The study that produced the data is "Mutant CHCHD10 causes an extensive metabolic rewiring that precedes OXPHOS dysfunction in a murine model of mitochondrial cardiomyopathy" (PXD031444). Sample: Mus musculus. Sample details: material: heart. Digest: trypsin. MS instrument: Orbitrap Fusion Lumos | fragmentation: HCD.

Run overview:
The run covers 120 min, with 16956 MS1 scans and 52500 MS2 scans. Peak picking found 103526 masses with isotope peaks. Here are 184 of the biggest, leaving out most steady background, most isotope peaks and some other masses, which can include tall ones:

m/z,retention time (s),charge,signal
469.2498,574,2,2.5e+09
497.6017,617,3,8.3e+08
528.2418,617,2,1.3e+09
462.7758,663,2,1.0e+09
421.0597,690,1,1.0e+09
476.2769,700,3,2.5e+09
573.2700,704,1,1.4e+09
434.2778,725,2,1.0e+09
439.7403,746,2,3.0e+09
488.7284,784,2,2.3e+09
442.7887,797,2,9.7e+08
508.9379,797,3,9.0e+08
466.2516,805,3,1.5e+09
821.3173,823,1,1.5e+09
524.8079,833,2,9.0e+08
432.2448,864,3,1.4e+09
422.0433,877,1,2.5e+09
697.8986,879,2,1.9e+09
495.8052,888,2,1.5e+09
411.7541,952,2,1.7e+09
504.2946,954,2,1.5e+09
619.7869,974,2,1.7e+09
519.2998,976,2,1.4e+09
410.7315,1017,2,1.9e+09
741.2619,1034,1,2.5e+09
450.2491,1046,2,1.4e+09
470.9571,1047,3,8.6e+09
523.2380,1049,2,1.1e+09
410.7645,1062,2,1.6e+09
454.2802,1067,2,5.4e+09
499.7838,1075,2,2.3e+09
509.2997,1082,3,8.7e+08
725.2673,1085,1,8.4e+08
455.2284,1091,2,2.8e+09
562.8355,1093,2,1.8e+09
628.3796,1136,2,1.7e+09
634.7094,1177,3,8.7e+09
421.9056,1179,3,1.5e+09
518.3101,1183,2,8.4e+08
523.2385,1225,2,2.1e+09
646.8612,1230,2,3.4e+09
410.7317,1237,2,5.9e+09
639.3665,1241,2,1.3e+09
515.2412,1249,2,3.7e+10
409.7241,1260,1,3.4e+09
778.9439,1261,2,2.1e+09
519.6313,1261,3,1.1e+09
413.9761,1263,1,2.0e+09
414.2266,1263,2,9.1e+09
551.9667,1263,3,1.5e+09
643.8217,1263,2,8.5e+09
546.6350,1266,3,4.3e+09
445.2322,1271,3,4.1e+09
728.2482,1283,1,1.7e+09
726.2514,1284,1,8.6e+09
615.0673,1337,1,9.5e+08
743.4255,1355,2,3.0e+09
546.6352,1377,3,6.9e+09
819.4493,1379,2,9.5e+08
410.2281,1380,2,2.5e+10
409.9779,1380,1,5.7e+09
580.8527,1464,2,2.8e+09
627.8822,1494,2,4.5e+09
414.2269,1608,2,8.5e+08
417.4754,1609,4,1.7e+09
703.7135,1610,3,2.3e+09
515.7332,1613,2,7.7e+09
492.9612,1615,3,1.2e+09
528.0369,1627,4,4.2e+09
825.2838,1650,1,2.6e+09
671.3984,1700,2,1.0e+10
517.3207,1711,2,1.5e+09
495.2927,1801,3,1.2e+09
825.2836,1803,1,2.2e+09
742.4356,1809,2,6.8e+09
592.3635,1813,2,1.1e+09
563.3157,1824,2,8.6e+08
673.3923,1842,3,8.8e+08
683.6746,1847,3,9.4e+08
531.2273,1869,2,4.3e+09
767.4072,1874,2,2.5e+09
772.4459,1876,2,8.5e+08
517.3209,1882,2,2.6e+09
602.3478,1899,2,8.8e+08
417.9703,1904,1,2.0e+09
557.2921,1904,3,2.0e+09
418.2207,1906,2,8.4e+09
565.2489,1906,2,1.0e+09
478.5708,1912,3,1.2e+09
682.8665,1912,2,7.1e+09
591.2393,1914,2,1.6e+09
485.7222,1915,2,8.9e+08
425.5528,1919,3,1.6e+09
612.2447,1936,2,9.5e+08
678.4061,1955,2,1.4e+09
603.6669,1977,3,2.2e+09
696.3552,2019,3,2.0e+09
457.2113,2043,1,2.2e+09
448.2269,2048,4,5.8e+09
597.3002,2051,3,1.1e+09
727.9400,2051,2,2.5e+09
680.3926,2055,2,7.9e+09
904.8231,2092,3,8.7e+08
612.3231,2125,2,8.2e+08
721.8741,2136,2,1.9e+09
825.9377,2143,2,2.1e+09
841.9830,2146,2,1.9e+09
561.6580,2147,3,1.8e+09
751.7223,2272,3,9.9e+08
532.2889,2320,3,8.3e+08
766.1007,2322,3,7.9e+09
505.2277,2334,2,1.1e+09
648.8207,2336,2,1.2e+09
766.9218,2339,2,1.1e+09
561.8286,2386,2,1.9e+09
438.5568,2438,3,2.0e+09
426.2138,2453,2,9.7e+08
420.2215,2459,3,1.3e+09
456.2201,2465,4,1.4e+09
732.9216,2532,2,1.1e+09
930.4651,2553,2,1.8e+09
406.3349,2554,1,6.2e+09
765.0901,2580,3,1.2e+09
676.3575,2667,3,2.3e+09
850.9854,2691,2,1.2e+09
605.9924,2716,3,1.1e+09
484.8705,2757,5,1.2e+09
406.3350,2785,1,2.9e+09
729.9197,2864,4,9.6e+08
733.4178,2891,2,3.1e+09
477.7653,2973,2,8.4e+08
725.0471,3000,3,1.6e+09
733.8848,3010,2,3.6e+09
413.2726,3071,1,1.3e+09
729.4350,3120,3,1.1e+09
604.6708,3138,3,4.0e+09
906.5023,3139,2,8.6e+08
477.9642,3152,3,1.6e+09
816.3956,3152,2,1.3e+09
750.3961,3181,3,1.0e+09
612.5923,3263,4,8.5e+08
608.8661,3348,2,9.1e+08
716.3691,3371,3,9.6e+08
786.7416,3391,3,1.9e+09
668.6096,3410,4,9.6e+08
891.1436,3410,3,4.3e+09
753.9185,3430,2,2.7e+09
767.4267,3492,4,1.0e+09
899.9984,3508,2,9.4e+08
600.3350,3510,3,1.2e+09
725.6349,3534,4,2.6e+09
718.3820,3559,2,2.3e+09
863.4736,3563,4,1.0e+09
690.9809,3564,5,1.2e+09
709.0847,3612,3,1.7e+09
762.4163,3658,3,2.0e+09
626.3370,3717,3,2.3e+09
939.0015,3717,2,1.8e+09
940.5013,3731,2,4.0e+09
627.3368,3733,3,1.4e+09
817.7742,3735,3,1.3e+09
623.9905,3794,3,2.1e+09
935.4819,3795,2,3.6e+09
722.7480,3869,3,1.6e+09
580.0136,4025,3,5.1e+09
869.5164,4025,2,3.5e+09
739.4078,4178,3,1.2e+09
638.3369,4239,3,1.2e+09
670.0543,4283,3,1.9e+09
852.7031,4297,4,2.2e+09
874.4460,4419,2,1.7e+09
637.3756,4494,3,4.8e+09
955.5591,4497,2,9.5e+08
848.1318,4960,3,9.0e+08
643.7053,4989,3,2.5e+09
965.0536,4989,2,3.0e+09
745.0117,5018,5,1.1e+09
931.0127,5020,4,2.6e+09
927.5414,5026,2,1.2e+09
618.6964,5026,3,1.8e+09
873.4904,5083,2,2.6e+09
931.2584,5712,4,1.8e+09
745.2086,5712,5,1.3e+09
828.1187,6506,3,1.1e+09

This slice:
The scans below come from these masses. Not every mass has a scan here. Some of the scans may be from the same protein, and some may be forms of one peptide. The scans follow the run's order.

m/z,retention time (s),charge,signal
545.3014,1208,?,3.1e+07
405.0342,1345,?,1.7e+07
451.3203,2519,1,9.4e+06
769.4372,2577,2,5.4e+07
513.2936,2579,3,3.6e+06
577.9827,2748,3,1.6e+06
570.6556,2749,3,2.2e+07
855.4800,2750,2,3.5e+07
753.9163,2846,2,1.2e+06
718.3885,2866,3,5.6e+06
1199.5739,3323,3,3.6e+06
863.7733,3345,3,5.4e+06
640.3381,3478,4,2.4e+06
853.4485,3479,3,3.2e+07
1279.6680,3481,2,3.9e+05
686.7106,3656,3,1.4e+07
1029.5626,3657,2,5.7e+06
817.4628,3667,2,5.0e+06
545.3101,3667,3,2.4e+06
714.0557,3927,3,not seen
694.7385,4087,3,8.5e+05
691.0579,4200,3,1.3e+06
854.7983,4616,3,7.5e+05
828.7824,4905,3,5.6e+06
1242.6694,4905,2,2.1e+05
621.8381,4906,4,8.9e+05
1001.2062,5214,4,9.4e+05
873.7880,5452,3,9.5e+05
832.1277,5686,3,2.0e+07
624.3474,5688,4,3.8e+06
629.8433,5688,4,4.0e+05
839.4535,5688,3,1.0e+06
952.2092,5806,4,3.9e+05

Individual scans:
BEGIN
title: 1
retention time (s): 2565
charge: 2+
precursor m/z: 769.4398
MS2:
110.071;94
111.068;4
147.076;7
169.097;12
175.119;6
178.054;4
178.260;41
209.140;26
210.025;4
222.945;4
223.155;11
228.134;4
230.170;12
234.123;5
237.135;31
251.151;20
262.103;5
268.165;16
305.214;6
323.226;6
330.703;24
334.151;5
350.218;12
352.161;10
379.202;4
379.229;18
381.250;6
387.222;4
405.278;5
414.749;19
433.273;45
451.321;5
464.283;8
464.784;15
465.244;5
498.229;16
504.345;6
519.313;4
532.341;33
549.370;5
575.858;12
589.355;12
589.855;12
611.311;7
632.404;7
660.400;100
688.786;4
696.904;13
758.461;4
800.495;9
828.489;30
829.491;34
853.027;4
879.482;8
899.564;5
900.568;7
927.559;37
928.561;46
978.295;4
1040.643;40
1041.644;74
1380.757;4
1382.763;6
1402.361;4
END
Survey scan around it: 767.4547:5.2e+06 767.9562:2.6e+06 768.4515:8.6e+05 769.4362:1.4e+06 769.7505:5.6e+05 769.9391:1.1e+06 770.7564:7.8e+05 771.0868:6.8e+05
Marked peaks:
147.08  y1
262.10  y2
498.23  y4
611.31  y5
433.27  b1
532.34  b2
660.40  b3
828.49  b5
927.56  b6
1040.64  b7
589.36  b8²⁺
405.28  a1
504.35  a2
632.40  a3
800.50  a5
899.56  a6
169.10  internal-PA
209.14  internal-HV-CO
223.16  internal-LH-CO
228.13  internal-VQ
237.14  internal-HV
251.15  internal-LH
268.17  internal-PAV
350.22  internal-VLH
352.16  internal-HVD
381.25  internal-PAVL
465.24  internal-LHVD
110.07  immonium H
305.21  tag ion
589.86  b8²⁺ isotope
Likeliest peptide: [TMTpro]-QVQPAVLHVDQ
Assignment confidence: confident, 99%

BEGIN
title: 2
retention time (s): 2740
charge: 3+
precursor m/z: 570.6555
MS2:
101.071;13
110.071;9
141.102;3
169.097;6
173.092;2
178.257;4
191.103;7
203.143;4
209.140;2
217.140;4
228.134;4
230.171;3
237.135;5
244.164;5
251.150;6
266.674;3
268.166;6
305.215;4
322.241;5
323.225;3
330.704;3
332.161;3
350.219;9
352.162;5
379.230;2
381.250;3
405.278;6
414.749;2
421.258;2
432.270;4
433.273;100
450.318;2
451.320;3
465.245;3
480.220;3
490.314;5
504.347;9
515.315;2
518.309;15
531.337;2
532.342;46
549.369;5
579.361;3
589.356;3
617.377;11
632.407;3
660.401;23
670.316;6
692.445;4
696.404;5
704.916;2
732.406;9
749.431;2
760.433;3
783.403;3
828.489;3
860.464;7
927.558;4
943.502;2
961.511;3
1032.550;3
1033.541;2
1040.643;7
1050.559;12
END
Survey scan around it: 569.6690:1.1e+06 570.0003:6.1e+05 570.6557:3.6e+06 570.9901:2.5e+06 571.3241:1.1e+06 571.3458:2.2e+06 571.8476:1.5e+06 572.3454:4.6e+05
Compared with scan 1, the neutral mass is about 172.08 Da heavier. Shared peaks include scan 1's b1, b2, b3, b5, b6, b7 and b8²⁺. Shifted by that mass: scan 1's y4 to 670.32 (y6 here), y5 to 783.40 (y7 here).
Marked peaks:
191.10  y2
670.32  y6
783.40  y7
1050.56  y10
433.27  b1
532.34  b2
660.40  b3
828.49  b5
927.56  b6
1040.64  b7
589.36  b8²⁺
696.40  b10²⁺
760.43  b11²⁺
173.09  y2-H2O
1032.55  y10-H2O
1033.54  y10-NH3
515.32  b2-NH3
405.28  a1
504.35  a2
632.41  a3
141.10  internal-PA-CO
169.10  internal-PA
209.14  internal-HV-CO
228.13  internal-VQ
237.14  internal-HV
251.15  internal-LH
268.17  internal-PAV
350.22  internal-VLH
352.16  internal-HVD
381.25  internal-PAVL
421.26  internal-AVLH
465.25  internal-LHVD
480.22  internal-HVDQ
518.31  internal-PAVLH
617.38  internal-PAVLHV
101.07  immonium Q
110.07  immonium H
305.22  tag ion
Likeliest peptide: [TMTpro]-QVQPAVLHVDQTA
Assignment confidence: confident, 99%

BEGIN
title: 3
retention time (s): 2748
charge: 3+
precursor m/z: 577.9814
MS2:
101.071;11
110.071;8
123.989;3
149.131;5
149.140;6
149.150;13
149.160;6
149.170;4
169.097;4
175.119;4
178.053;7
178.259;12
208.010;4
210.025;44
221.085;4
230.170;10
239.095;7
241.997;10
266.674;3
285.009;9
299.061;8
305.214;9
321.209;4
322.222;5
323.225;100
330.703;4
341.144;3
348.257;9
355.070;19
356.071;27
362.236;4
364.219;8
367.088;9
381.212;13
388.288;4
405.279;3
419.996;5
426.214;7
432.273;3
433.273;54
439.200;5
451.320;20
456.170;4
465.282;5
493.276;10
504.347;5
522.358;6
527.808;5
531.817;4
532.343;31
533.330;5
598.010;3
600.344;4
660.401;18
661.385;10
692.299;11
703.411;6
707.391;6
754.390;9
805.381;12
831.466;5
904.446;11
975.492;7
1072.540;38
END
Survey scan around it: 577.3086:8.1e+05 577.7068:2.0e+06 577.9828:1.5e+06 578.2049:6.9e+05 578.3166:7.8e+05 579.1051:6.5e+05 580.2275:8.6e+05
Relative to scan 2, this peptide measures about 21.98 Da heavier. Recurring here: that scan's b1, b2 and b3. Shifted by that mass, divided by the ion's charge: scan 2's b10²⁺ to 707.39, y6 to 692.30, y7 to 805.38, y10 to 1072.54.
Marked peaks:
456.17  y4
692.30  y6
805.38  y7
904.45  y8
975.49  y9
1072.54  y10
433.27  b1
532.34  b2
660.40  b3
707.39  b10²⁺
405.28  a1
504.35  a2
101.07  immonium Q
110.07  immonium H
305.21  tag ion
Likeliest peptide: [TMTpro]-QVQPAVLHVDQTA + a sodium ion in place of a proton (+21.982 Da) (site open)
Assignment confidence: fairly confident, 90%

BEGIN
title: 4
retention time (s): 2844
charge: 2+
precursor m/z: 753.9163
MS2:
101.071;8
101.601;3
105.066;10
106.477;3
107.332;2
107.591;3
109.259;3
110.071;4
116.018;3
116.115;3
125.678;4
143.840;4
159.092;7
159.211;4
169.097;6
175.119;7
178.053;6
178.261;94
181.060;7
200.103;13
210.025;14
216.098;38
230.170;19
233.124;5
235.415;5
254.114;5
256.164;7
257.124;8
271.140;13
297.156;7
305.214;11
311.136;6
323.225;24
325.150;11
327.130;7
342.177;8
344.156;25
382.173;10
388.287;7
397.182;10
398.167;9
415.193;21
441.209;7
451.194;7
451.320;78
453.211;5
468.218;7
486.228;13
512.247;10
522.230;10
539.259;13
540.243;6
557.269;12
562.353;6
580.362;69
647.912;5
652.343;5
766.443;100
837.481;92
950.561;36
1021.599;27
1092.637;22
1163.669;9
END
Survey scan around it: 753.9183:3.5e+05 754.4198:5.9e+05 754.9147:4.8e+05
Marked peaks:
451.32  y1
580.36  y2
766.44  y3
837.48  y4
950.56  y5
1021.60  y6
1092.64  y7
1163.67  y8
216.10  b2
344.16  b3
415.19  b4
486.23  b5
557.27  b6
562.35  y2-H2O
327.13  b3-NH3
397.18  b4-H2O
398.17  b4-NH3
468.22  b5-H2O
539.26  b6-H2O
540.24  b6-NH3
652.34  b7-H2O
200.10  internal-QA
256.16  internal-AAL
257.12  internal-QQ
271.14  internal-QAA
342.18  internal-QAAA
101.07  immonium Q
159.09  immonium W
305.21  tag ion
Likeliest peptide: SQQAAALAWEK[TMTpro]
Assignment confidence: confident, 99%

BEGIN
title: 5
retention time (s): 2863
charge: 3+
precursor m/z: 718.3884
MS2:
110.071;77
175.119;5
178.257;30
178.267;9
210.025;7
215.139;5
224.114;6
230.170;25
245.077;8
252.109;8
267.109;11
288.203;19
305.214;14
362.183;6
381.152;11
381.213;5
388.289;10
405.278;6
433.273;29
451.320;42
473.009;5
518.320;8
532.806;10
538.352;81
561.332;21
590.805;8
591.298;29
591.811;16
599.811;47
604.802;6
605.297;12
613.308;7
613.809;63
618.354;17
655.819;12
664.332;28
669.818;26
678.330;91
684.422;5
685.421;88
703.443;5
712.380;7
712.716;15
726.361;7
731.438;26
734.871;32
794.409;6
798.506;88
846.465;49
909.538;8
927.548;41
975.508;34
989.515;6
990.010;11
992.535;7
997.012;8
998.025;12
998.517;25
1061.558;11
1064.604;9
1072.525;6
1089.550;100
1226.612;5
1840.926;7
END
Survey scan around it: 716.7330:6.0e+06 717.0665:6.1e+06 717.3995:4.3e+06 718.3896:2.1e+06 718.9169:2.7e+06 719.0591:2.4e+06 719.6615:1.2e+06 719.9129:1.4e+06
Marked peaks:
451.32  y1
538.35  y2
685.42  y3
798.51  y4
927.55  y5
1064.60  y6
532.81  y6²⁺
433.27  b1
561.33  b2
618.35  b3
731.44  b4
846.47  b5
975.51  b6
1089.55  b7
1226.61  b8
613.81  b8²⁺
678.33  b9²⁺
734.87  b10²⁺
909.54  y5-H2O
1072.53  b7-NH3
604.80  b8-H2O²⁺
605.30  b8-NH3²⁺
669.82  b9-NH3²⁺
726.36  b10-NH3²⁺
405.28  a1
703.44  a4
1061.56  a7
712.38  prec-H2O³⁺
712.72  prec-NH3³⁺
224.11  internal-NH-CO
245.08  internal-DE
252.11  internal-NH
267.11  internal-HE
381.15  internal-ENH
110.07  immonium H
305.21  tag ion
Likeliest peptide: [TMTpro]-QQGLDENHELFSK[TMTpro]
Assignment confidence: confident, 99%

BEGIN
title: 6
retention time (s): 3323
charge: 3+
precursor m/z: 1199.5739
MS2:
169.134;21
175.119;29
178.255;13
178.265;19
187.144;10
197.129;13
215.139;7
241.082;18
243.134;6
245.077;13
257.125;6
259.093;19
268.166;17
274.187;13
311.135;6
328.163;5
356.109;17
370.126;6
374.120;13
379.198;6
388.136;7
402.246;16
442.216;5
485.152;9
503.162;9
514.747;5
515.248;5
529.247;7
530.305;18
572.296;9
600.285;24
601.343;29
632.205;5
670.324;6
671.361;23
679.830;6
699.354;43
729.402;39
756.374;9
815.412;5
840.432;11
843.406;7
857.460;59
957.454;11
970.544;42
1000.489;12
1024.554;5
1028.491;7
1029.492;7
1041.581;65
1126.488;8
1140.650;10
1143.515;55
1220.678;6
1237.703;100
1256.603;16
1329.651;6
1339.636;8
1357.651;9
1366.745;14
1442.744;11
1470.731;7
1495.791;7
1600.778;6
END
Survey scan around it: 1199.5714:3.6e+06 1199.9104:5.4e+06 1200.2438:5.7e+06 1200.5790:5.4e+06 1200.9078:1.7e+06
Marked peaks:
175.12  y1
274.19  y2
402.25  y3
530.31  y4
601.34  y5
729.40  y6
857.46  y7
970.54  y8
1041.58  y9
1140.65  y10
1237.70  y11
1366.75  y12
1495.79  y13
442.22  b4
529.25  b5
600.29  b6
699.35  b7
756.37  b8
843.41  b9
957.45  b10
1028.49  b11
514.75  b11²⁺
1143.52  b12
1256.60  b13
1357.65  b14
1470.73  b15
840.43  y7-NH3
1024.55  y9-NH3
1220.68  y11-NH3
1126.49  b12-NH3
1339.64  b14-H2O
670.32  b14-H2O²⁺
671.36  a7
815.41  a9
1000.49  a11
1329.65  a14
1442.74  a15
169.13  internal-PV-CO
187.14  internal-LT-CO
197.13  internal-PV
215.14  internal-LT
241.08  internal-EE-H2O
243.13  internal-IE
245.08  internal-ED
257.13  internal-QQ
259.09  internal-EE
268.17  internal-PVA
328.16  internal-QQA
356.11  internal-EED-H2O
370.13  internal-EEE-H2O
374.12  internal-EED
388.14  internal-EEE
503.16  internal-EEDE
515.25  b11²⁺ isotope
1029.49  b11 isotope
Likeliest peptide: RGNNSAVGSNADLTIEEDEEEEPVALQQAQQVR
Assignment confidence: confident, 99%

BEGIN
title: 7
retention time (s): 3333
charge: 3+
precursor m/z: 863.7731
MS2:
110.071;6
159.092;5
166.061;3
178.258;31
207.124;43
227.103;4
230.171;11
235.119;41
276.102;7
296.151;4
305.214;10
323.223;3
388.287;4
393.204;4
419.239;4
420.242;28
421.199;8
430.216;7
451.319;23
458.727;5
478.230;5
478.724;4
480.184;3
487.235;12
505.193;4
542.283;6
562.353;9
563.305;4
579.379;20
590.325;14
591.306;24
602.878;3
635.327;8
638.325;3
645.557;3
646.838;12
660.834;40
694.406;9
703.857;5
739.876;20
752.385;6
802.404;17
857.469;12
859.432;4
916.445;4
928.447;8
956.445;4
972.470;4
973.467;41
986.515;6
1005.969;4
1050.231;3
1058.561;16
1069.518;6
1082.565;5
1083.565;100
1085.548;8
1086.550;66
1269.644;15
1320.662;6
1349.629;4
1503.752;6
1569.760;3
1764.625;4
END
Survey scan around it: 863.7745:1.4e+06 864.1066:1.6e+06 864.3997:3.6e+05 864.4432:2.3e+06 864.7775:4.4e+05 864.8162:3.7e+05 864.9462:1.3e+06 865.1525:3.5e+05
Marked peaks:
451.32  y1
579.38  y2
694.41  y3
857.47  y4
986.52  y5
1083.57  y6
542.28  y6²⁺
1269.64  y7
635.33  y7²⁺
703.86  y8²⁺
1503.75  y9
752.39  y9²⁺
420.24  b1
591.31  b3
802.40  b5
859.43  b6
916.45  b7
973.47  b8
1086.55  b9
1320.66  b11
660.83  b11²⁺
1005.97  b16²⁺
562.35  y2-NH3
956.45  b8-NH3
1069.52  b9-NH3
1058.56  a9
207.12  internal-PH-CO
227.10  internal-PE
235.12  internal-PH
421.20  internal-PHW
505.19  internal-PEYD
110.07  immonium H
159.09  immonium W
305.21  tag ion
Likeliest peptide: [TMTpro]-N[Deamidated]GNPNGGGLPHWPEYDQK[TMTpro]
Assignment confidence: confident, 98%

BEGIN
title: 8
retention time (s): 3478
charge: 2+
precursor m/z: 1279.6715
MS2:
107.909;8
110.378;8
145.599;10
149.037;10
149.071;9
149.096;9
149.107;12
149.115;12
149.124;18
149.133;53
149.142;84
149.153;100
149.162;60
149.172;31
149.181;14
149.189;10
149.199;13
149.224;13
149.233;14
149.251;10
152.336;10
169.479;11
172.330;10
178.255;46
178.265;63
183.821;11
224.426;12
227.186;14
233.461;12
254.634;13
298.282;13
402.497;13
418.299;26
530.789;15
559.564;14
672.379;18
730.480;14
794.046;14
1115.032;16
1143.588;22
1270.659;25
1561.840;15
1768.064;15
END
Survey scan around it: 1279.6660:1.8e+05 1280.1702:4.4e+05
Marked peaks:
672.38  y6
1143.59  y10
418.30  b1
730.48  b4
1270.66  prec-H2O²⁺
Likeliest peptide: [TMTpro]-IQALQQQADDAEDRAQGLQR
Assignment confidence: tentative, 60%
Alternative assignments: something else (tentative, 40%)

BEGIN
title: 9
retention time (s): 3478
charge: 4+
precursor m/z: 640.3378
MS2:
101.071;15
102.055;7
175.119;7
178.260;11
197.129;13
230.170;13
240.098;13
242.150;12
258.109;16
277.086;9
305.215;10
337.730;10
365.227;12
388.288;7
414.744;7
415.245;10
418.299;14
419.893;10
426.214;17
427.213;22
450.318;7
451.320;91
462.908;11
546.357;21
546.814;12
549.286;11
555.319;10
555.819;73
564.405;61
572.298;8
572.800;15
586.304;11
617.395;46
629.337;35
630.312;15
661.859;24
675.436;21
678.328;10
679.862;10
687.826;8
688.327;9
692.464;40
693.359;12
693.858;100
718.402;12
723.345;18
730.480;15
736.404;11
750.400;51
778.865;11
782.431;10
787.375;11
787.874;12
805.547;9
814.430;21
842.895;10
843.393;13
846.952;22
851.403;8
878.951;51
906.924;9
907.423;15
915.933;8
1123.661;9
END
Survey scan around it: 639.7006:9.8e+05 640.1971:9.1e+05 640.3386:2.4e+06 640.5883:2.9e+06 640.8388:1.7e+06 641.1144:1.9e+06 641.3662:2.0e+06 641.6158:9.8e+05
Marked peaks:
175.12  y1
414.74  y7²⁺
572.30  y10²⁺
418.30  b1
546.36  b2
617.40  b3
730.48  b4
101.07  immonium Q
102.06  immonium E
305.22  tag ion
Likeliest peptide: [TMTpro]-IQALQQQADDAEDRAQGLQR
Assignment confidence: fairly confident, 90%

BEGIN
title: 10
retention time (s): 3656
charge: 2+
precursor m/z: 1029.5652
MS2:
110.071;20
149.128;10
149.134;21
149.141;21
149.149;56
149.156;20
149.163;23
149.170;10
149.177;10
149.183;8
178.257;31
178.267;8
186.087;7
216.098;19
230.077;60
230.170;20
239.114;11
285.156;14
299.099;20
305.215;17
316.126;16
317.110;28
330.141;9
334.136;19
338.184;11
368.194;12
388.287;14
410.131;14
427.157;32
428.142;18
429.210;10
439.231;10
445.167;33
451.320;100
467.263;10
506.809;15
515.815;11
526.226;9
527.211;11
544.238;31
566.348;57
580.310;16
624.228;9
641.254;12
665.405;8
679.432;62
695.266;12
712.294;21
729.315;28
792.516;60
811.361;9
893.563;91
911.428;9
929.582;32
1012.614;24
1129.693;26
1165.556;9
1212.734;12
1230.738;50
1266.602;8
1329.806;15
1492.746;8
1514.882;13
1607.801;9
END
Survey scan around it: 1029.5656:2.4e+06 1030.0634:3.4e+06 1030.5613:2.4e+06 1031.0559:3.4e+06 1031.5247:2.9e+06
Marked peaks:
451.32  y1
566.35  y2
679.43  y3
792.52  y4
893.56  y5
1129.69  y7
1230.74  y8
1329.81  y9
665.41  y9²⁺
1514.88  y11
230.08  b2
317.11  b3
445.17  b4
544.24  b5
729.32  b7
1165.56  b11
1266.60  b12
1607.80  b15
1012.61  y6-H2O
1212.73  y8-H2O
299.10  b3-H2O
427.16  b4-H2O
428.14  b4-NH3
526.23  b5-H2O
527.21  b5-NH3
641.25  b6-NH3
712.29  b7-NH3
811.36  b8-NH3
911.43  b9-H2O
186.09  internal-NA
216.10  internal-SQ
239.11  internal-HT
285.16  internal-VNA
330.14  internal-NSQ
338.18  internal-TVH
429.21  internal-NSQV
439.23  internal-TVHT
110.07  immonium H
305.22  tag ion
Likeliest peptide: DNSQVNAVTVHTLLDK[TMTpro]
Assignment confidence: confident, 99%

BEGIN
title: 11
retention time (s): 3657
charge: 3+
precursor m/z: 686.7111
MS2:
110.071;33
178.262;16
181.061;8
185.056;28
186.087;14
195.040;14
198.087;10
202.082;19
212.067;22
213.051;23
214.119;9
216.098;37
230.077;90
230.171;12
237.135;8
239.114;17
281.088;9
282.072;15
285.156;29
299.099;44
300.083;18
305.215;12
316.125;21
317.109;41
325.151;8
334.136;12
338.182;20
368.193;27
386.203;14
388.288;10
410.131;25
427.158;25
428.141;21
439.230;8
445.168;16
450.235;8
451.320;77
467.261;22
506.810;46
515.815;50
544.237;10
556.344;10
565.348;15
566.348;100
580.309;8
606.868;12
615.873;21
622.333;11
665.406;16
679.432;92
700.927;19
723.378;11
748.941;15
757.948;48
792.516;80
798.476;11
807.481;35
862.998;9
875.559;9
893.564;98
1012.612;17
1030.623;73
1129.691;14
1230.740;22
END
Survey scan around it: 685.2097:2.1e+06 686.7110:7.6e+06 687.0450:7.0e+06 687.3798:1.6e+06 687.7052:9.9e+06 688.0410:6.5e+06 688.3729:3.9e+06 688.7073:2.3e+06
The same neutral mass as scan 10, at another charge and at about the same time. Shared peaks include scan 10's y1, y2, y3, y4, y5, y7, y8 and y9²⁺.
Marked peaks:
451.32  y1
566.35  y2
679.43  y3
792.52  y4
893.56  y5
1030.62  y6
515.82  y6²⁺
1129.69  y7
565.35  y7²⁺
1230.74  y8
615.87  y8²⁺
665.41  y9²⁺
700.93  y10²⁺
757.95  y11²⁺
807.48  y12²⁺
230.08  b2
317.11  b3
445.17  b4
544.24  b5
875.56  y5-H2O
1012.61  y6-H2O
506.81  y6-H2O²⁺
556.34  y7-H2O²⁺
606.87  y8-H2O²⁺
748.94  y11-H2O²⁺
798.48  y12-H2O²⁺
863.00  y13-NH3²⁺
212.07  b2-H2O
213.05  b2-NH3
299.10  b3-H2O
300.08  b3-NH3
427.16  b4-H2O
428.14  b4-NH3
202.08  a2
186.09  internal-NA
198.09  internal-SQ-H2O
214.12  internal-VN
216.10  internal-SQ
237.14  internal-VH
239.11  internal-HT
285.16  internal-VNA
338.18  internal-TVH
386.20  internal-NAVT
439.23  internal-TVHT
110.07  immonium H
305.22  tag ion
Likeliest peptide: DNSQVNAVTVHTLLDK[TMTpro]
Assignment confidence: confident, 99%

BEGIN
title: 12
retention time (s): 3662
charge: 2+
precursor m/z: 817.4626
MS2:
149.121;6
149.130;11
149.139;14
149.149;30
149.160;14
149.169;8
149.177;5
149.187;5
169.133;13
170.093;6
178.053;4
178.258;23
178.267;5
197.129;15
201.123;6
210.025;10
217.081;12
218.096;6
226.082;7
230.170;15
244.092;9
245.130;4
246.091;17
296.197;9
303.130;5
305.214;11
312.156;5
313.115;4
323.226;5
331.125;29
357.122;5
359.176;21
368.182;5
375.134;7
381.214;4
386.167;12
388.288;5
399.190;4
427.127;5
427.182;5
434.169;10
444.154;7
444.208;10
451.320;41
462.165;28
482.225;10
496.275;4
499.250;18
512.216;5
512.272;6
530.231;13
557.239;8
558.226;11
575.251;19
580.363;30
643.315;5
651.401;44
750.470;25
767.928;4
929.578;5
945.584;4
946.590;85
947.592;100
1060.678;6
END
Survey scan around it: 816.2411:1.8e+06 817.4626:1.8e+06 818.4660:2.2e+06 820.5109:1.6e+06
Marked peaks:
451.32  y1
580.36  y2
651.40  y3
750.47  y4
946.59  y6
201.12  b2
444.21  b4
575.25  b5
312.16  b3-H2O
427.18  b4-NH3
557.24  b5-H2O
558.23  b5-NH3
296.20  internal-PVV
313.12  internal-SEN-H2O
331.13  internal-SEN
357.12  internal-ENM-H2O
359.18  internal-NMI
375.13  internal-ENM
462.17  internal-SENM
496.28  internal-PVVAE
305.21  tag ion
947.59  y6 isotope
Likeliest peptide: ISENMIPVVAEK[TMTpro]
Assignment confidence: confident, 99%

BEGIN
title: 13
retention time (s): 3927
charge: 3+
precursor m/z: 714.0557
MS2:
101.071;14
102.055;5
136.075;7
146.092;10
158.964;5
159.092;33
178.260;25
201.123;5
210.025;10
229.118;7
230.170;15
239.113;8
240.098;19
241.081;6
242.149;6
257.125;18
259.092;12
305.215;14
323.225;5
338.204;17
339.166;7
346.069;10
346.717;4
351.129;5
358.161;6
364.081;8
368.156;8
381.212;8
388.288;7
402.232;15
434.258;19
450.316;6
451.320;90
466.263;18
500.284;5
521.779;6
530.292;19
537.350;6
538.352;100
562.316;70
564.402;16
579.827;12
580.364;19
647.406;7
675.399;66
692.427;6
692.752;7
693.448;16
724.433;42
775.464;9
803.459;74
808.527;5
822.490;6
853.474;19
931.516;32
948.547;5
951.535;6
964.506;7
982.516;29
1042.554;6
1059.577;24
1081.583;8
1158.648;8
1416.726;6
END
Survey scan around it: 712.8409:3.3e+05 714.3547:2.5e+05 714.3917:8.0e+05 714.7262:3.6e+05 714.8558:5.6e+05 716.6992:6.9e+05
Marked peaks:
451.32  y1
538.35  y2
724.43  y3
853.47  y4
982.52  y5
1081.58  y6
434.26  b1
562.32  b2
675.40  b3
803.46  b4
931.52  b5
1059.58  b6
1158.65  b7
1416.73  b9
964.51  y5-H2O
1042.55  b6-NH3
647.41  a3
775.46  a4
201.12  internal-VE-CO
229.12  internal-VE
241.08  internal-EE-H2O
242.15  internal-QL
257.13  internal-QQ
259.09  internal-EE
358.16  internal-VEE
101.07  immonium Q
102.06  immonium E
159.09  immonium W
305.22  tag ion
Likeliest peptide: [TMTpro]-EQLQQQVEEWSK[TMTpro]
Assignment confidence: confident, 99%

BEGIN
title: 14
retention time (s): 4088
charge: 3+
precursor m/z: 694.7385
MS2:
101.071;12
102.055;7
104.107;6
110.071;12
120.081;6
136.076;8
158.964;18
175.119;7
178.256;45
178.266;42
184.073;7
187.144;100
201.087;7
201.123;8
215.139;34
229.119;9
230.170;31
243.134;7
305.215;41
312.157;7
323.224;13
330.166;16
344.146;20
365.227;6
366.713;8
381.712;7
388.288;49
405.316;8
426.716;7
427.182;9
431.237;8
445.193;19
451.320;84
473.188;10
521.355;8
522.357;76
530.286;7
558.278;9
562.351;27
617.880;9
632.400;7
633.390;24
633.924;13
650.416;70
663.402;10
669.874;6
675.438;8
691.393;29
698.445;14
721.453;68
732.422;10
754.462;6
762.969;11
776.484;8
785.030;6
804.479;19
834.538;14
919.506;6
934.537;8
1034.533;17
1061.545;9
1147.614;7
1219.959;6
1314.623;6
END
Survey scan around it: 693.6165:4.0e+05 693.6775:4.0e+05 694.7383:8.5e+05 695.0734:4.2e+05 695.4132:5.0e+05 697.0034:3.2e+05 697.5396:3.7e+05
Marked peaks:
451.32  y1
522.36  y2
650.42  y3
721.45  y4
834.54  y5
633.92  y6²⁺
698.45  y7²⁺
762.97  y8²⁺
934.54  y11²⁺
215.14  b2
330.17  b3
445.19  b4
558.28  b5
633.39  y3-NH3
312.16  b3-H2O
427.18  b4-H2O
187.14  a2
530.29  a5
201.12  internal-ID-CO
229.12  internal-ID
243.13  internal-LE
344.15  internal-IDD
473.19  internal-DDLE
562.35  internal-EK[TMTpro]
675.44  internal-EK[TMTpro]L
691.39  internal-EEK[TMTpro]
804.48  internal-LEEK[TMTpro]
101.07  immonium Q
102.06  immonium E
305.22  tag ion
Likeliest peptide: TIDDLEEK[TMTpro]LAQAK[TMTpro]
Assignment confidence: confident, 99%

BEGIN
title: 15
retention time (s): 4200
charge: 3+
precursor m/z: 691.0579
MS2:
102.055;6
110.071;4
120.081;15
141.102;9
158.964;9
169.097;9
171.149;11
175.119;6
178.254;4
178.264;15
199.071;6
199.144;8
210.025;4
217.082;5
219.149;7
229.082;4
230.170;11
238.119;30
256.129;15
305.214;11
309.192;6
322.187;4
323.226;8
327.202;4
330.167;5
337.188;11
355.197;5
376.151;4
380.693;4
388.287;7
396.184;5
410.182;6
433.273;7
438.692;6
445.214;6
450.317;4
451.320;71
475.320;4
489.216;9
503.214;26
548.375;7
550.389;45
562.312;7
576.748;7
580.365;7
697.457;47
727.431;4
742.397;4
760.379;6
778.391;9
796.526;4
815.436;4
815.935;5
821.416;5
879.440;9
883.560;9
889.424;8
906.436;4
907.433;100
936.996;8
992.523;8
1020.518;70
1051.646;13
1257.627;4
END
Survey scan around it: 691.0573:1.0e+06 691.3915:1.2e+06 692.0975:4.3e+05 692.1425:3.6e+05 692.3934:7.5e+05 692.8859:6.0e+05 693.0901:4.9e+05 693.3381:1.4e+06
Marked peaks:
451.32  y1
550.39  y2
697.46  y3
796.53  y4
883.56  y5
1051.65  y7
433.27  b1
562.31  b2
778.39  b4
907.43  b5
1020.52  b6
760.38  b4-H2O
889.42  b5-H2O
1257.63  b9-H2O
879.44  a5
992.52  a6
141.10  internal-PA-CO
169.10  internal-PA
199.07  internal-ES-H2O
217.08  internal-ES
238.12  internal-PAS-H2O
256.13  internal-PAS
330.17  internal-SEI
355.20  internal-PASV
102.06  immonium E
120.08  immonium F
305.21  tag ion
Likeliest peptide: [TMTpro]-QEESEIPASVFVK[TMTpro]
Assignment confidence: confident, 99%

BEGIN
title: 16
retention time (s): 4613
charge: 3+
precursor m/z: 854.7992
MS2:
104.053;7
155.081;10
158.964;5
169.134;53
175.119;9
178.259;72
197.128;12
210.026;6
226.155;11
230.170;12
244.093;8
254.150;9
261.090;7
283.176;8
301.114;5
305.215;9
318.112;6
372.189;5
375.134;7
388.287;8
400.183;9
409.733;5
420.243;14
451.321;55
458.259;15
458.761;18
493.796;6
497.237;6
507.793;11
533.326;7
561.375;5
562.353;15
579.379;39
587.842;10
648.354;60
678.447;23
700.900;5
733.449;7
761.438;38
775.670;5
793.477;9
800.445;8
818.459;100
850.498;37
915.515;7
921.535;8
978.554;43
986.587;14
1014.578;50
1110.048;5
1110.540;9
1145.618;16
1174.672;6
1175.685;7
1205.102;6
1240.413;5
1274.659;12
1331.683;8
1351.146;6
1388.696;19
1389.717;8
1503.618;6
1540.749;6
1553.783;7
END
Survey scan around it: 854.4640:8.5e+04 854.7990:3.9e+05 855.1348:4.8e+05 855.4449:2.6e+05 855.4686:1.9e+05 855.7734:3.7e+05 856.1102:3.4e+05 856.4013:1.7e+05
Marked peaks:
451.32  y1
579.38  y2
678.45  y3
793.48  y4
850.50  y5
921.54  y6
978.55  y7
1174.67  y9
587.84  y9²⁺
420.24  b1
533.33  b2
648.35  b3
761.44  b4
818.46  b5
915.52  b6
1014.58  b7
1145.62  b8
1274.66  b9
1331.68  b10
1388.70  b11
562.35  y2-NH3
800.45  b5-H2O
986.59  a7
155.08  internal-GP
169.13  internal-PV-CO
197.13  internal-PV
244.09  internal-EGG
254.15  internal-GPV
261.09  internal-ME
301.11  internal-GAGD
318.11  internal-MEG
375.13  internal-MEGG
400.18  internal-GDVQ
497.24  internal-PVGAGD
104.05  immonium M
305.22  tag ion
1175.69  y9 isotope
Likeliest peptide: [TMTpro]-DIDLGPVMEGGPVGAGDVQK[TMTpro]
Assignment confidence: confident, 99%

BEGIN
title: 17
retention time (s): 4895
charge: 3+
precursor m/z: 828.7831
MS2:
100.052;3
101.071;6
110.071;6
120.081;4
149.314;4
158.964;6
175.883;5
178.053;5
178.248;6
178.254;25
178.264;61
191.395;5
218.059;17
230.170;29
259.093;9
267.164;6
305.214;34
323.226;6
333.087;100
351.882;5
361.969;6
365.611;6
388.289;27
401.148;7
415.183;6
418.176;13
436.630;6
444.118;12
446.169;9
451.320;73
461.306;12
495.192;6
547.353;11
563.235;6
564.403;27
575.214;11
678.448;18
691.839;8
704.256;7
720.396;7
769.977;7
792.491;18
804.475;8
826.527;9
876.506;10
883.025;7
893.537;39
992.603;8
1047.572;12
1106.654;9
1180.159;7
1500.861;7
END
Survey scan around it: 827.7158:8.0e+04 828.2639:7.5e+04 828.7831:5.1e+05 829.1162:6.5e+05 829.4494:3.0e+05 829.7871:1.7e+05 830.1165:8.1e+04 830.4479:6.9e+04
Marked peaks:
451.32  y1
564.40  y2
678.45  y3
792.49  y4
893.54  y5
992.60  y6
1106.65  y7
769.98  y8²⁺
826.53  y9²⁺
218.06  b2
333.09  b3
446.17  b4
575.21  b5
704.26  b6
876.51  y5-NH3
418.18  a4
259.09  internal-EE
415.18  internal-GDLE
547.35  internal-K[TMTpro]N
804.48  internal-EELK[TMTpro]
305.21  tag ion
Likeliest peptide: C[Carbamidomethyl]GDLEEELK[TMTpro]NVTNNLK[TMTpro]
Assignment confidence: confident, 99%

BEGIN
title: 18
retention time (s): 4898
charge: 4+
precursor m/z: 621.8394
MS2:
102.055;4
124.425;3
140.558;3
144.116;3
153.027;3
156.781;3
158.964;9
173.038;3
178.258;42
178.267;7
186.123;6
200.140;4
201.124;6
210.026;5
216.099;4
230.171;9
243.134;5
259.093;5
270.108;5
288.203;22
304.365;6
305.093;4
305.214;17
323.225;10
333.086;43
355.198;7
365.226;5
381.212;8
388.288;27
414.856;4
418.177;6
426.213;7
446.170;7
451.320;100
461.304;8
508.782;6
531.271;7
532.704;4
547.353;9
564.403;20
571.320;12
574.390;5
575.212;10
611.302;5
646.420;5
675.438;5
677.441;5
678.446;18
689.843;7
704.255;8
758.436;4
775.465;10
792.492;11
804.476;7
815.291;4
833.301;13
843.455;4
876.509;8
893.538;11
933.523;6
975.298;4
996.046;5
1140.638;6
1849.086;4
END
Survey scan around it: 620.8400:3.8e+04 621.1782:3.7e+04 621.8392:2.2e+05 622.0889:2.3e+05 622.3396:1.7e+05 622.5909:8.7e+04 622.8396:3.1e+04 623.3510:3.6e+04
Same neutral mass as scan 17, at another charge and at about the same time. Shared peaks include that scan's b4, b5, b6, y1, y2, y3, y4 and y5.
Marked peaks:
451.32  y1
564.40  y2
678.45  y3
792.49  y4
893.54  y5
333.09  b3
446.17  b4
575.21  b5
704.26  b6
833.30  b7
689.84  b9²⁺
775.47  y4-NH3
876.51  y5-NH3
815.29  b7-H2O
305.09  a3
418.18  a4
201.12  internal-VT
216.10  internal-TN
243.13  internal-LE
259.09  internal-EE
547.35  internal-K[TMTpro]N
646.42  internal-K[TMTpro]NV
675.44  internal-ELK[TMTpro]
804.48  internal-EELK[TMTpro]
102.06  immonium E
305.21  tag ion
Likeliest peptide: C[Carbamidomethyl]GDLEEELK[TMTpro]NVTNNLK[TMTpro]
Assignment confidence: confident, 99%

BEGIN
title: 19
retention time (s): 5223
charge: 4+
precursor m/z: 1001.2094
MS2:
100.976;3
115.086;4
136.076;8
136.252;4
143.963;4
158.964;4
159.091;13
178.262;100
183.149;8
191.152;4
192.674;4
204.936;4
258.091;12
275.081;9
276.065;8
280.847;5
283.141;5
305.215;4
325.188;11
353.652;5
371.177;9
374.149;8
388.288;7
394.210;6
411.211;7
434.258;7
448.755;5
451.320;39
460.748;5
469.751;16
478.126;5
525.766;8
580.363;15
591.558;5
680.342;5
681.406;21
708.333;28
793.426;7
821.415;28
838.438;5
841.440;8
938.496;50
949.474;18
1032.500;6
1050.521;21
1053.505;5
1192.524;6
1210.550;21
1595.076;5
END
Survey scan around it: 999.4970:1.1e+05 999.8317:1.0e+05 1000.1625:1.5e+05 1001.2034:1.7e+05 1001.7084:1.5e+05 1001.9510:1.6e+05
Marked peaks:
451.32  y1
580.36  y2
681.41  y3
841.44  y4
938.50  y5
469.75  y5²⁺
434.26  b1
708.33  b3
821.42  b4
949.47  b5
1050.52  b6
1210.55  b7
460.75  y5-H2O²⁺
680.34  a3
258.09  internal-C[Carbamidomethyl]P
275.08  internal-C[Carbamidomethyl]N
276.07  internal-DC[Carbamidomethyl]
325.19  internal-PIN
371.18  internal-C[Carbamidomethyl]PI
374.15  internal-NC[Carbamidomethyl]V
478.13  internal-SDC[Carbamidomethyl]D
136.08  immonium Y
159.09  immonium W
305.22  tag ion
Likeliest peptide: [TMTpro]-EC[Carbamidomethyl]NLQTC[Carbamidomethyl]PINC[Carbamidomethyl]VLGDYGTWSDC[Carbamidomethyl]DPC[Carbamidomethyl]TEK[TMTpro] via the M+1 peak
Assignment confidence: fairly confident, 85%
Alternative assignments: [TMTpro]-EC[Carbamidomethyl]NLQTC[Carbamidomethyl]PIN[Deamidated]C[Carbamidomethyl]VLGDYGTWSDC[Carbamidomethyl]DPC[Carbamidomethyl]TEK[TMTpro] (doubtful, 5%)

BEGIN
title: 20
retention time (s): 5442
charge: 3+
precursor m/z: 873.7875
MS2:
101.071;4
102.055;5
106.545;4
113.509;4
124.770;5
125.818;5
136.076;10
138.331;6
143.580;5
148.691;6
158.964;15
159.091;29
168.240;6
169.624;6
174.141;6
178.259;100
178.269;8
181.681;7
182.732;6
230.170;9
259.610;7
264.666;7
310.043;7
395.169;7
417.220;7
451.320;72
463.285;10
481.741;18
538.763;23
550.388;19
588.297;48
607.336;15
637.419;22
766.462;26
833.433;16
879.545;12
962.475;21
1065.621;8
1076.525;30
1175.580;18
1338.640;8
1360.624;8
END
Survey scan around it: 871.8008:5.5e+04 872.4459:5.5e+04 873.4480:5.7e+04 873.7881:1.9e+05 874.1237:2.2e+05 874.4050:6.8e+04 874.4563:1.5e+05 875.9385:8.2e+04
Marked peaks:
451.32  y1
550.39  y2
637.42  y3
766.46  y4
879.55  y5
1065.62  y6
463.29  b2
607.34  b4
833.43  b6
962.48  b7
1076.53  b8
1175.58  b9
1338.64  b10
102.06  immonium E
136.08  immonium Y
159.09  immonium W
Likeliest peptide: [TMTpro]-GTSGPEENVYSEWLESVK[TMTpro]
Assignment confidence: confident, 99%

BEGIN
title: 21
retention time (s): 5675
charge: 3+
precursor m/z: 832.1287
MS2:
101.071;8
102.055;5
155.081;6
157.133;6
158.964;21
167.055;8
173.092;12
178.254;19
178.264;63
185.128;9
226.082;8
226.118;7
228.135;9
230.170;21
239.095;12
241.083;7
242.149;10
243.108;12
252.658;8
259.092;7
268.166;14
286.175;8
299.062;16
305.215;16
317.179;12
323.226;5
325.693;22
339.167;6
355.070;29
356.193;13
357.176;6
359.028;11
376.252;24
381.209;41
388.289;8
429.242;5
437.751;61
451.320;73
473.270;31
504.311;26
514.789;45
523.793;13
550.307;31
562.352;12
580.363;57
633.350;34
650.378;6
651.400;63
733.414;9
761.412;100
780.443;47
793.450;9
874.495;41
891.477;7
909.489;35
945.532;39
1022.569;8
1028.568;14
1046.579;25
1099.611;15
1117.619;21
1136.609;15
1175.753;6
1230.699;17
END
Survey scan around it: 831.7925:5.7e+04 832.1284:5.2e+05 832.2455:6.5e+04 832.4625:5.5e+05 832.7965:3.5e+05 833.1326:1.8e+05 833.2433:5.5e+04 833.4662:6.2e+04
Marked peaks:
451.32  y1
580.36  y2
651.40  y3
780.44  y4
909.49  y5
1022.57  y6
1136.61  y7
376.25  b1
504.31  b2
633.35  b3
761.41  b4
874.50  b5
945.53  b6
1046.58  b7
1117.62  b8
1230.70  b9
562.35  y2-H2O
891.48  y5-H2O
1028.57  b7-H2O
1099.61  b8-H2O
733.41  a4
155.08  internal-AT-H2O
157.13  internal-LA-CO
173.09  internal-AT
185.13  internal-LA
228.14  internal-NL
241.08  internal-EE-H2O
242.15  internal-QL
243.11  internal-QN
259.09  internal-EE
268.17  internal-LAT-H2O
286.18  internal-LAT
339.17  internal-NLE-H2O
356.19  internal-LQN
357.18  internal-NLE
101.07  immonium Q
102.06  immonium E
305.22  tag ion
Likeliest peptide: [TMTpro]-AQEQLATALQNLEEAEK[TMTpro]
Assignment confidence: confident, 99%

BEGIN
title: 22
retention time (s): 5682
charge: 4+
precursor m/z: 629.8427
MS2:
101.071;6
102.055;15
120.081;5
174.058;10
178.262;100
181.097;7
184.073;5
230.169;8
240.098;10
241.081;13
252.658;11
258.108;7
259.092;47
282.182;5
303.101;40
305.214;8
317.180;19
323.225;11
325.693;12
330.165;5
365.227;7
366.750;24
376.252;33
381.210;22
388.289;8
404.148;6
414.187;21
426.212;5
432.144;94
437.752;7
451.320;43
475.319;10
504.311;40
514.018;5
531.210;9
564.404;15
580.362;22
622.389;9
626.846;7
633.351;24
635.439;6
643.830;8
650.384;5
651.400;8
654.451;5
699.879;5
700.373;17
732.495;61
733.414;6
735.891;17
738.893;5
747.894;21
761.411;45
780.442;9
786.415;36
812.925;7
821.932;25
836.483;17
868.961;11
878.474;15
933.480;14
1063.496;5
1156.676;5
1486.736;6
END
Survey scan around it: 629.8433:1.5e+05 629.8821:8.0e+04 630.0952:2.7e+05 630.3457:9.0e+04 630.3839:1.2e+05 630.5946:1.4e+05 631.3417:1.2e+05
Compared with scan 21, the neutral mass is about 21.98 Da heavier. Recurring here: that scan's b1, b2, b3, b4, y1, y2, y3 and y4.
Marked peaks:
451.32  y1
580.36  y2
651.40  y3
780.44  y4
643.83  y8²⁺
700.37  y9²⁺
735.89  y10²⁺
786.42  y11²⁺
821.93  y12²⁺
878.47  y13²⁺
376.25  b1
504.31  b2
633.35  b3
761.41  b4
812.93  y12-H2O²⁺
733.41  a4
101.07  immonium Q
102.06  immonium E
305.21  tag ion
Likeliest peptide: [TMTpro]-AQEQLATALQNLEEAEK[TMTpro] and a sodium ion in place of a proton (+21.982 Da), position not fixed by the fragments
Assignment confidence: fairly confident, 90%

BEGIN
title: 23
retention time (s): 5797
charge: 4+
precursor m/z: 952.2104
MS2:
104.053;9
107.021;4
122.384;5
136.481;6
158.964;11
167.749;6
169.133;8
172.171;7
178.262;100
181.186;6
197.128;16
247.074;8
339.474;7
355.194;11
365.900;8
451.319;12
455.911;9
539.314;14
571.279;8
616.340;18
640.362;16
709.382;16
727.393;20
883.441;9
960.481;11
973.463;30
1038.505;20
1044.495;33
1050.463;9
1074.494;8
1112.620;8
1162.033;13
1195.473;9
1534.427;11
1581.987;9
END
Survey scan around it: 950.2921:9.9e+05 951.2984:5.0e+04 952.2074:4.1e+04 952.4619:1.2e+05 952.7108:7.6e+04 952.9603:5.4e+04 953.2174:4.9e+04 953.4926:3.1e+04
Marked peaks:
616.34  y5
1038.51  y15²⁺
539.31  b2
640.36  b3
727.39  b4
973.46  b6
1044.50  b7
709.38  b4-H2O
104.05  immonium M
Likeliest peptide: [TMTpro]-SFTSMDAPVMIMN[Deamidated]GK[TMTpro]DEMHDVEDELAQR
Assignment confidence: leaning, 70%
Alternative assignments: [TMTpro]-SFTSMDAPVMIMNGK[TMTpro]DEMHDVEDELAQR via the M+1 peak (doubtful, 20%)

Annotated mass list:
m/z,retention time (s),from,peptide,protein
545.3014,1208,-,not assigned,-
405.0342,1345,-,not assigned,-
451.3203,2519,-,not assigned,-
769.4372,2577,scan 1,[TMTpro]-QVQPAVLHVDQ,Cavin2
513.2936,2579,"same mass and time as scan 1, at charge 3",[TMTpro]-QVQPAVLHVDQ,Cavin2
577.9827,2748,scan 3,[TMTpro]-QVQPAVLHVDQTA + a sodium ion in place of a proton (+21.982 Da) (site open),Cavin2
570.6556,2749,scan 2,[TMTpro]-QVQPAVLHVDQTA,Cavin2
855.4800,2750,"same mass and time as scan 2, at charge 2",[TMTpro]-QVQPAVLHVDQTA,Cavin2
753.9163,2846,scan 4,SQQAAALAWEK[TMTpro],C6
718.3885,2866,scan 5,[TMTpro]-QQGLDENHELFSK[TMTpro],a variant or close relative of Add3
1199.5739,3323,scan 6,RGNNSAVGSNADLTIEEDEEEEPVALQQAQQVR,Cavin2
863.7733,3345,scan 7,[TMTpro]-N[Deamidated]GNPNGGGLPHWPEYDQK[TMTpro],Ces1d
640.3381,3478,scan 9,[TMTpro]-IQALQQQADDAEDRAQGLQR,Tpm4
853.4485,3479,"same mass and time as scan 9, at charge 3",[TMTpro]-IQALQQQADDAEDRAQGLQR,Tpm4
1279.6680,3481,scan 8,[TMTpro]-IQALQQQADDAEDRAQGLQR (uncertain),"Tpm4, if the peptide is right"
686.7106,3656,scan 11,DNSQVNAVTVHTLLDK[TMTpro],Cavin2
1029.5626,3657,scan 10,DNSQVNAVTVHTLLDK[TMTpro],Cavin2
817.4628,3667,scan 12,ISENMIPVVAEK[TMTpro],Ces1d
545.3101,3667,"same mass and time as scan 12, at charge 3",ISENMIPVVAEK[TMTpro],Ces1d
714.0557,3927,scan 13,[TMTpro]-EQLQQQVEEWSK[TMTpro],Mia3
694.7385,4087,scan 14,TIDDLEEK[TMTpro]LAQAK[TMTpro],Tpm4
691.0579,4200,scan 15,[TMTpro]-QEESEIPASVFVK[TMTpro],Cavin2
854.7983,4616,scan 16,[TMTpro]-DIDLGPVMEGGPVGAGDVQK[TMTpro],Mia3
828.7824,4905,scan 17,C[Carbamidomethyl]GDLEEELK[TMTpro]NVTNNLK[TMTpro],Tpm4
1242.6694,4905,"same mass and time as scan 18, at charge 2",C[Carbamidomethyl]GDLEEELK[TMTpro]NVTNNLK[TMTpro],Tpm4
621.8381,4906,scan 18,C[Carbamidomethyl]GDLEEELK[TMTpro]NVTNNLK[TMTpro],Tpm4
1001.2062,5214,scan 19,[TMTpro]-EC[Carbamidomethyl]NLQTC[Carbamidomethyl]PINC[Carbamidomethyl]VLGDYGTWSDC[Carbamidomethyl]DPC[Carbamidomethyl]TEK[TMTpro] via the M+1 peak,C6
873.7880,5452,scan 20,[TMTpro]-GTSGPEENVYSEWLESVK[TMTpro],C6
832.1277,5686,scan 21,[TMTpro]-AQEQLATALQNLEEAEK[TMTpro],Tpm4
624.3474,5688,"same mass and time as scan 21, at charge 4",[TMTpro]-AQEQLATALQNLEEAEK[TMTpro],Tpm4
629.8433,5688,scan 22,"[TMTpro]-AQEQLATALQNLEEAEK[TMTpro] plus a sodium ion in place of a proton (+21.982 Da), site not determined",Tpm4
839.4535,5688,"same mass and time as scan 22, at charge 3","[TMTpro]-AQEQLATALQNLEEAEK[TMTpro] and a sodium ion in place of a proton (+21.982 Da), position not fixed by the fragments",Tpm4
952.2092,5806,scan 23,[TMTpro]-SFTSMDAPVMIMN[Deamidated]GK[TMTpro]DEMHDVEDELAQR (uncertain),Add3

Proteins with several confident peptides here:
- Scans 1, 2, 3, 6, 10, 11 and 15: 5 peptides of Caveolae-associated protein 2 (Cavin2, Q63918). These scans cover residues 49-64, 161-173, 355-387 and 406-418 of its 418 residues.
- Scans 4, 19 and 20: 3 peptides of Complement component C6 (C6, E9Q6D8). These scans cover residues 72-99 and 449-477 of its 934 residues.
- Scans 5 and 23: 2 peptides of Gamma-adducin (Add3, Q9QYB5) or of its close relatives.
- Scans 7 and 12: 2 peptides of Carboxylesterase 1D (Ces1d, Q8VCT4). These scans cover residues 389-400 and 504-521 of its 565 residues.
- Scans 9, 14, 17, 18, 21 and 22: 4 peptides of Tropomyosin alpha-4 chain (Tpm4, Q6IRU2). These scans cover residues 14-33, 66-82, 154-169 and 216-228 of its 248 residues. Scan 8 may belong here too.
- Scans 13 and 16: 2 peptides of Transport and Golgi organization protein 1 homolog (Mia3, Q8BI84). These scans cover residues 1135-1154 and 1388-1399 of its 1930 residues.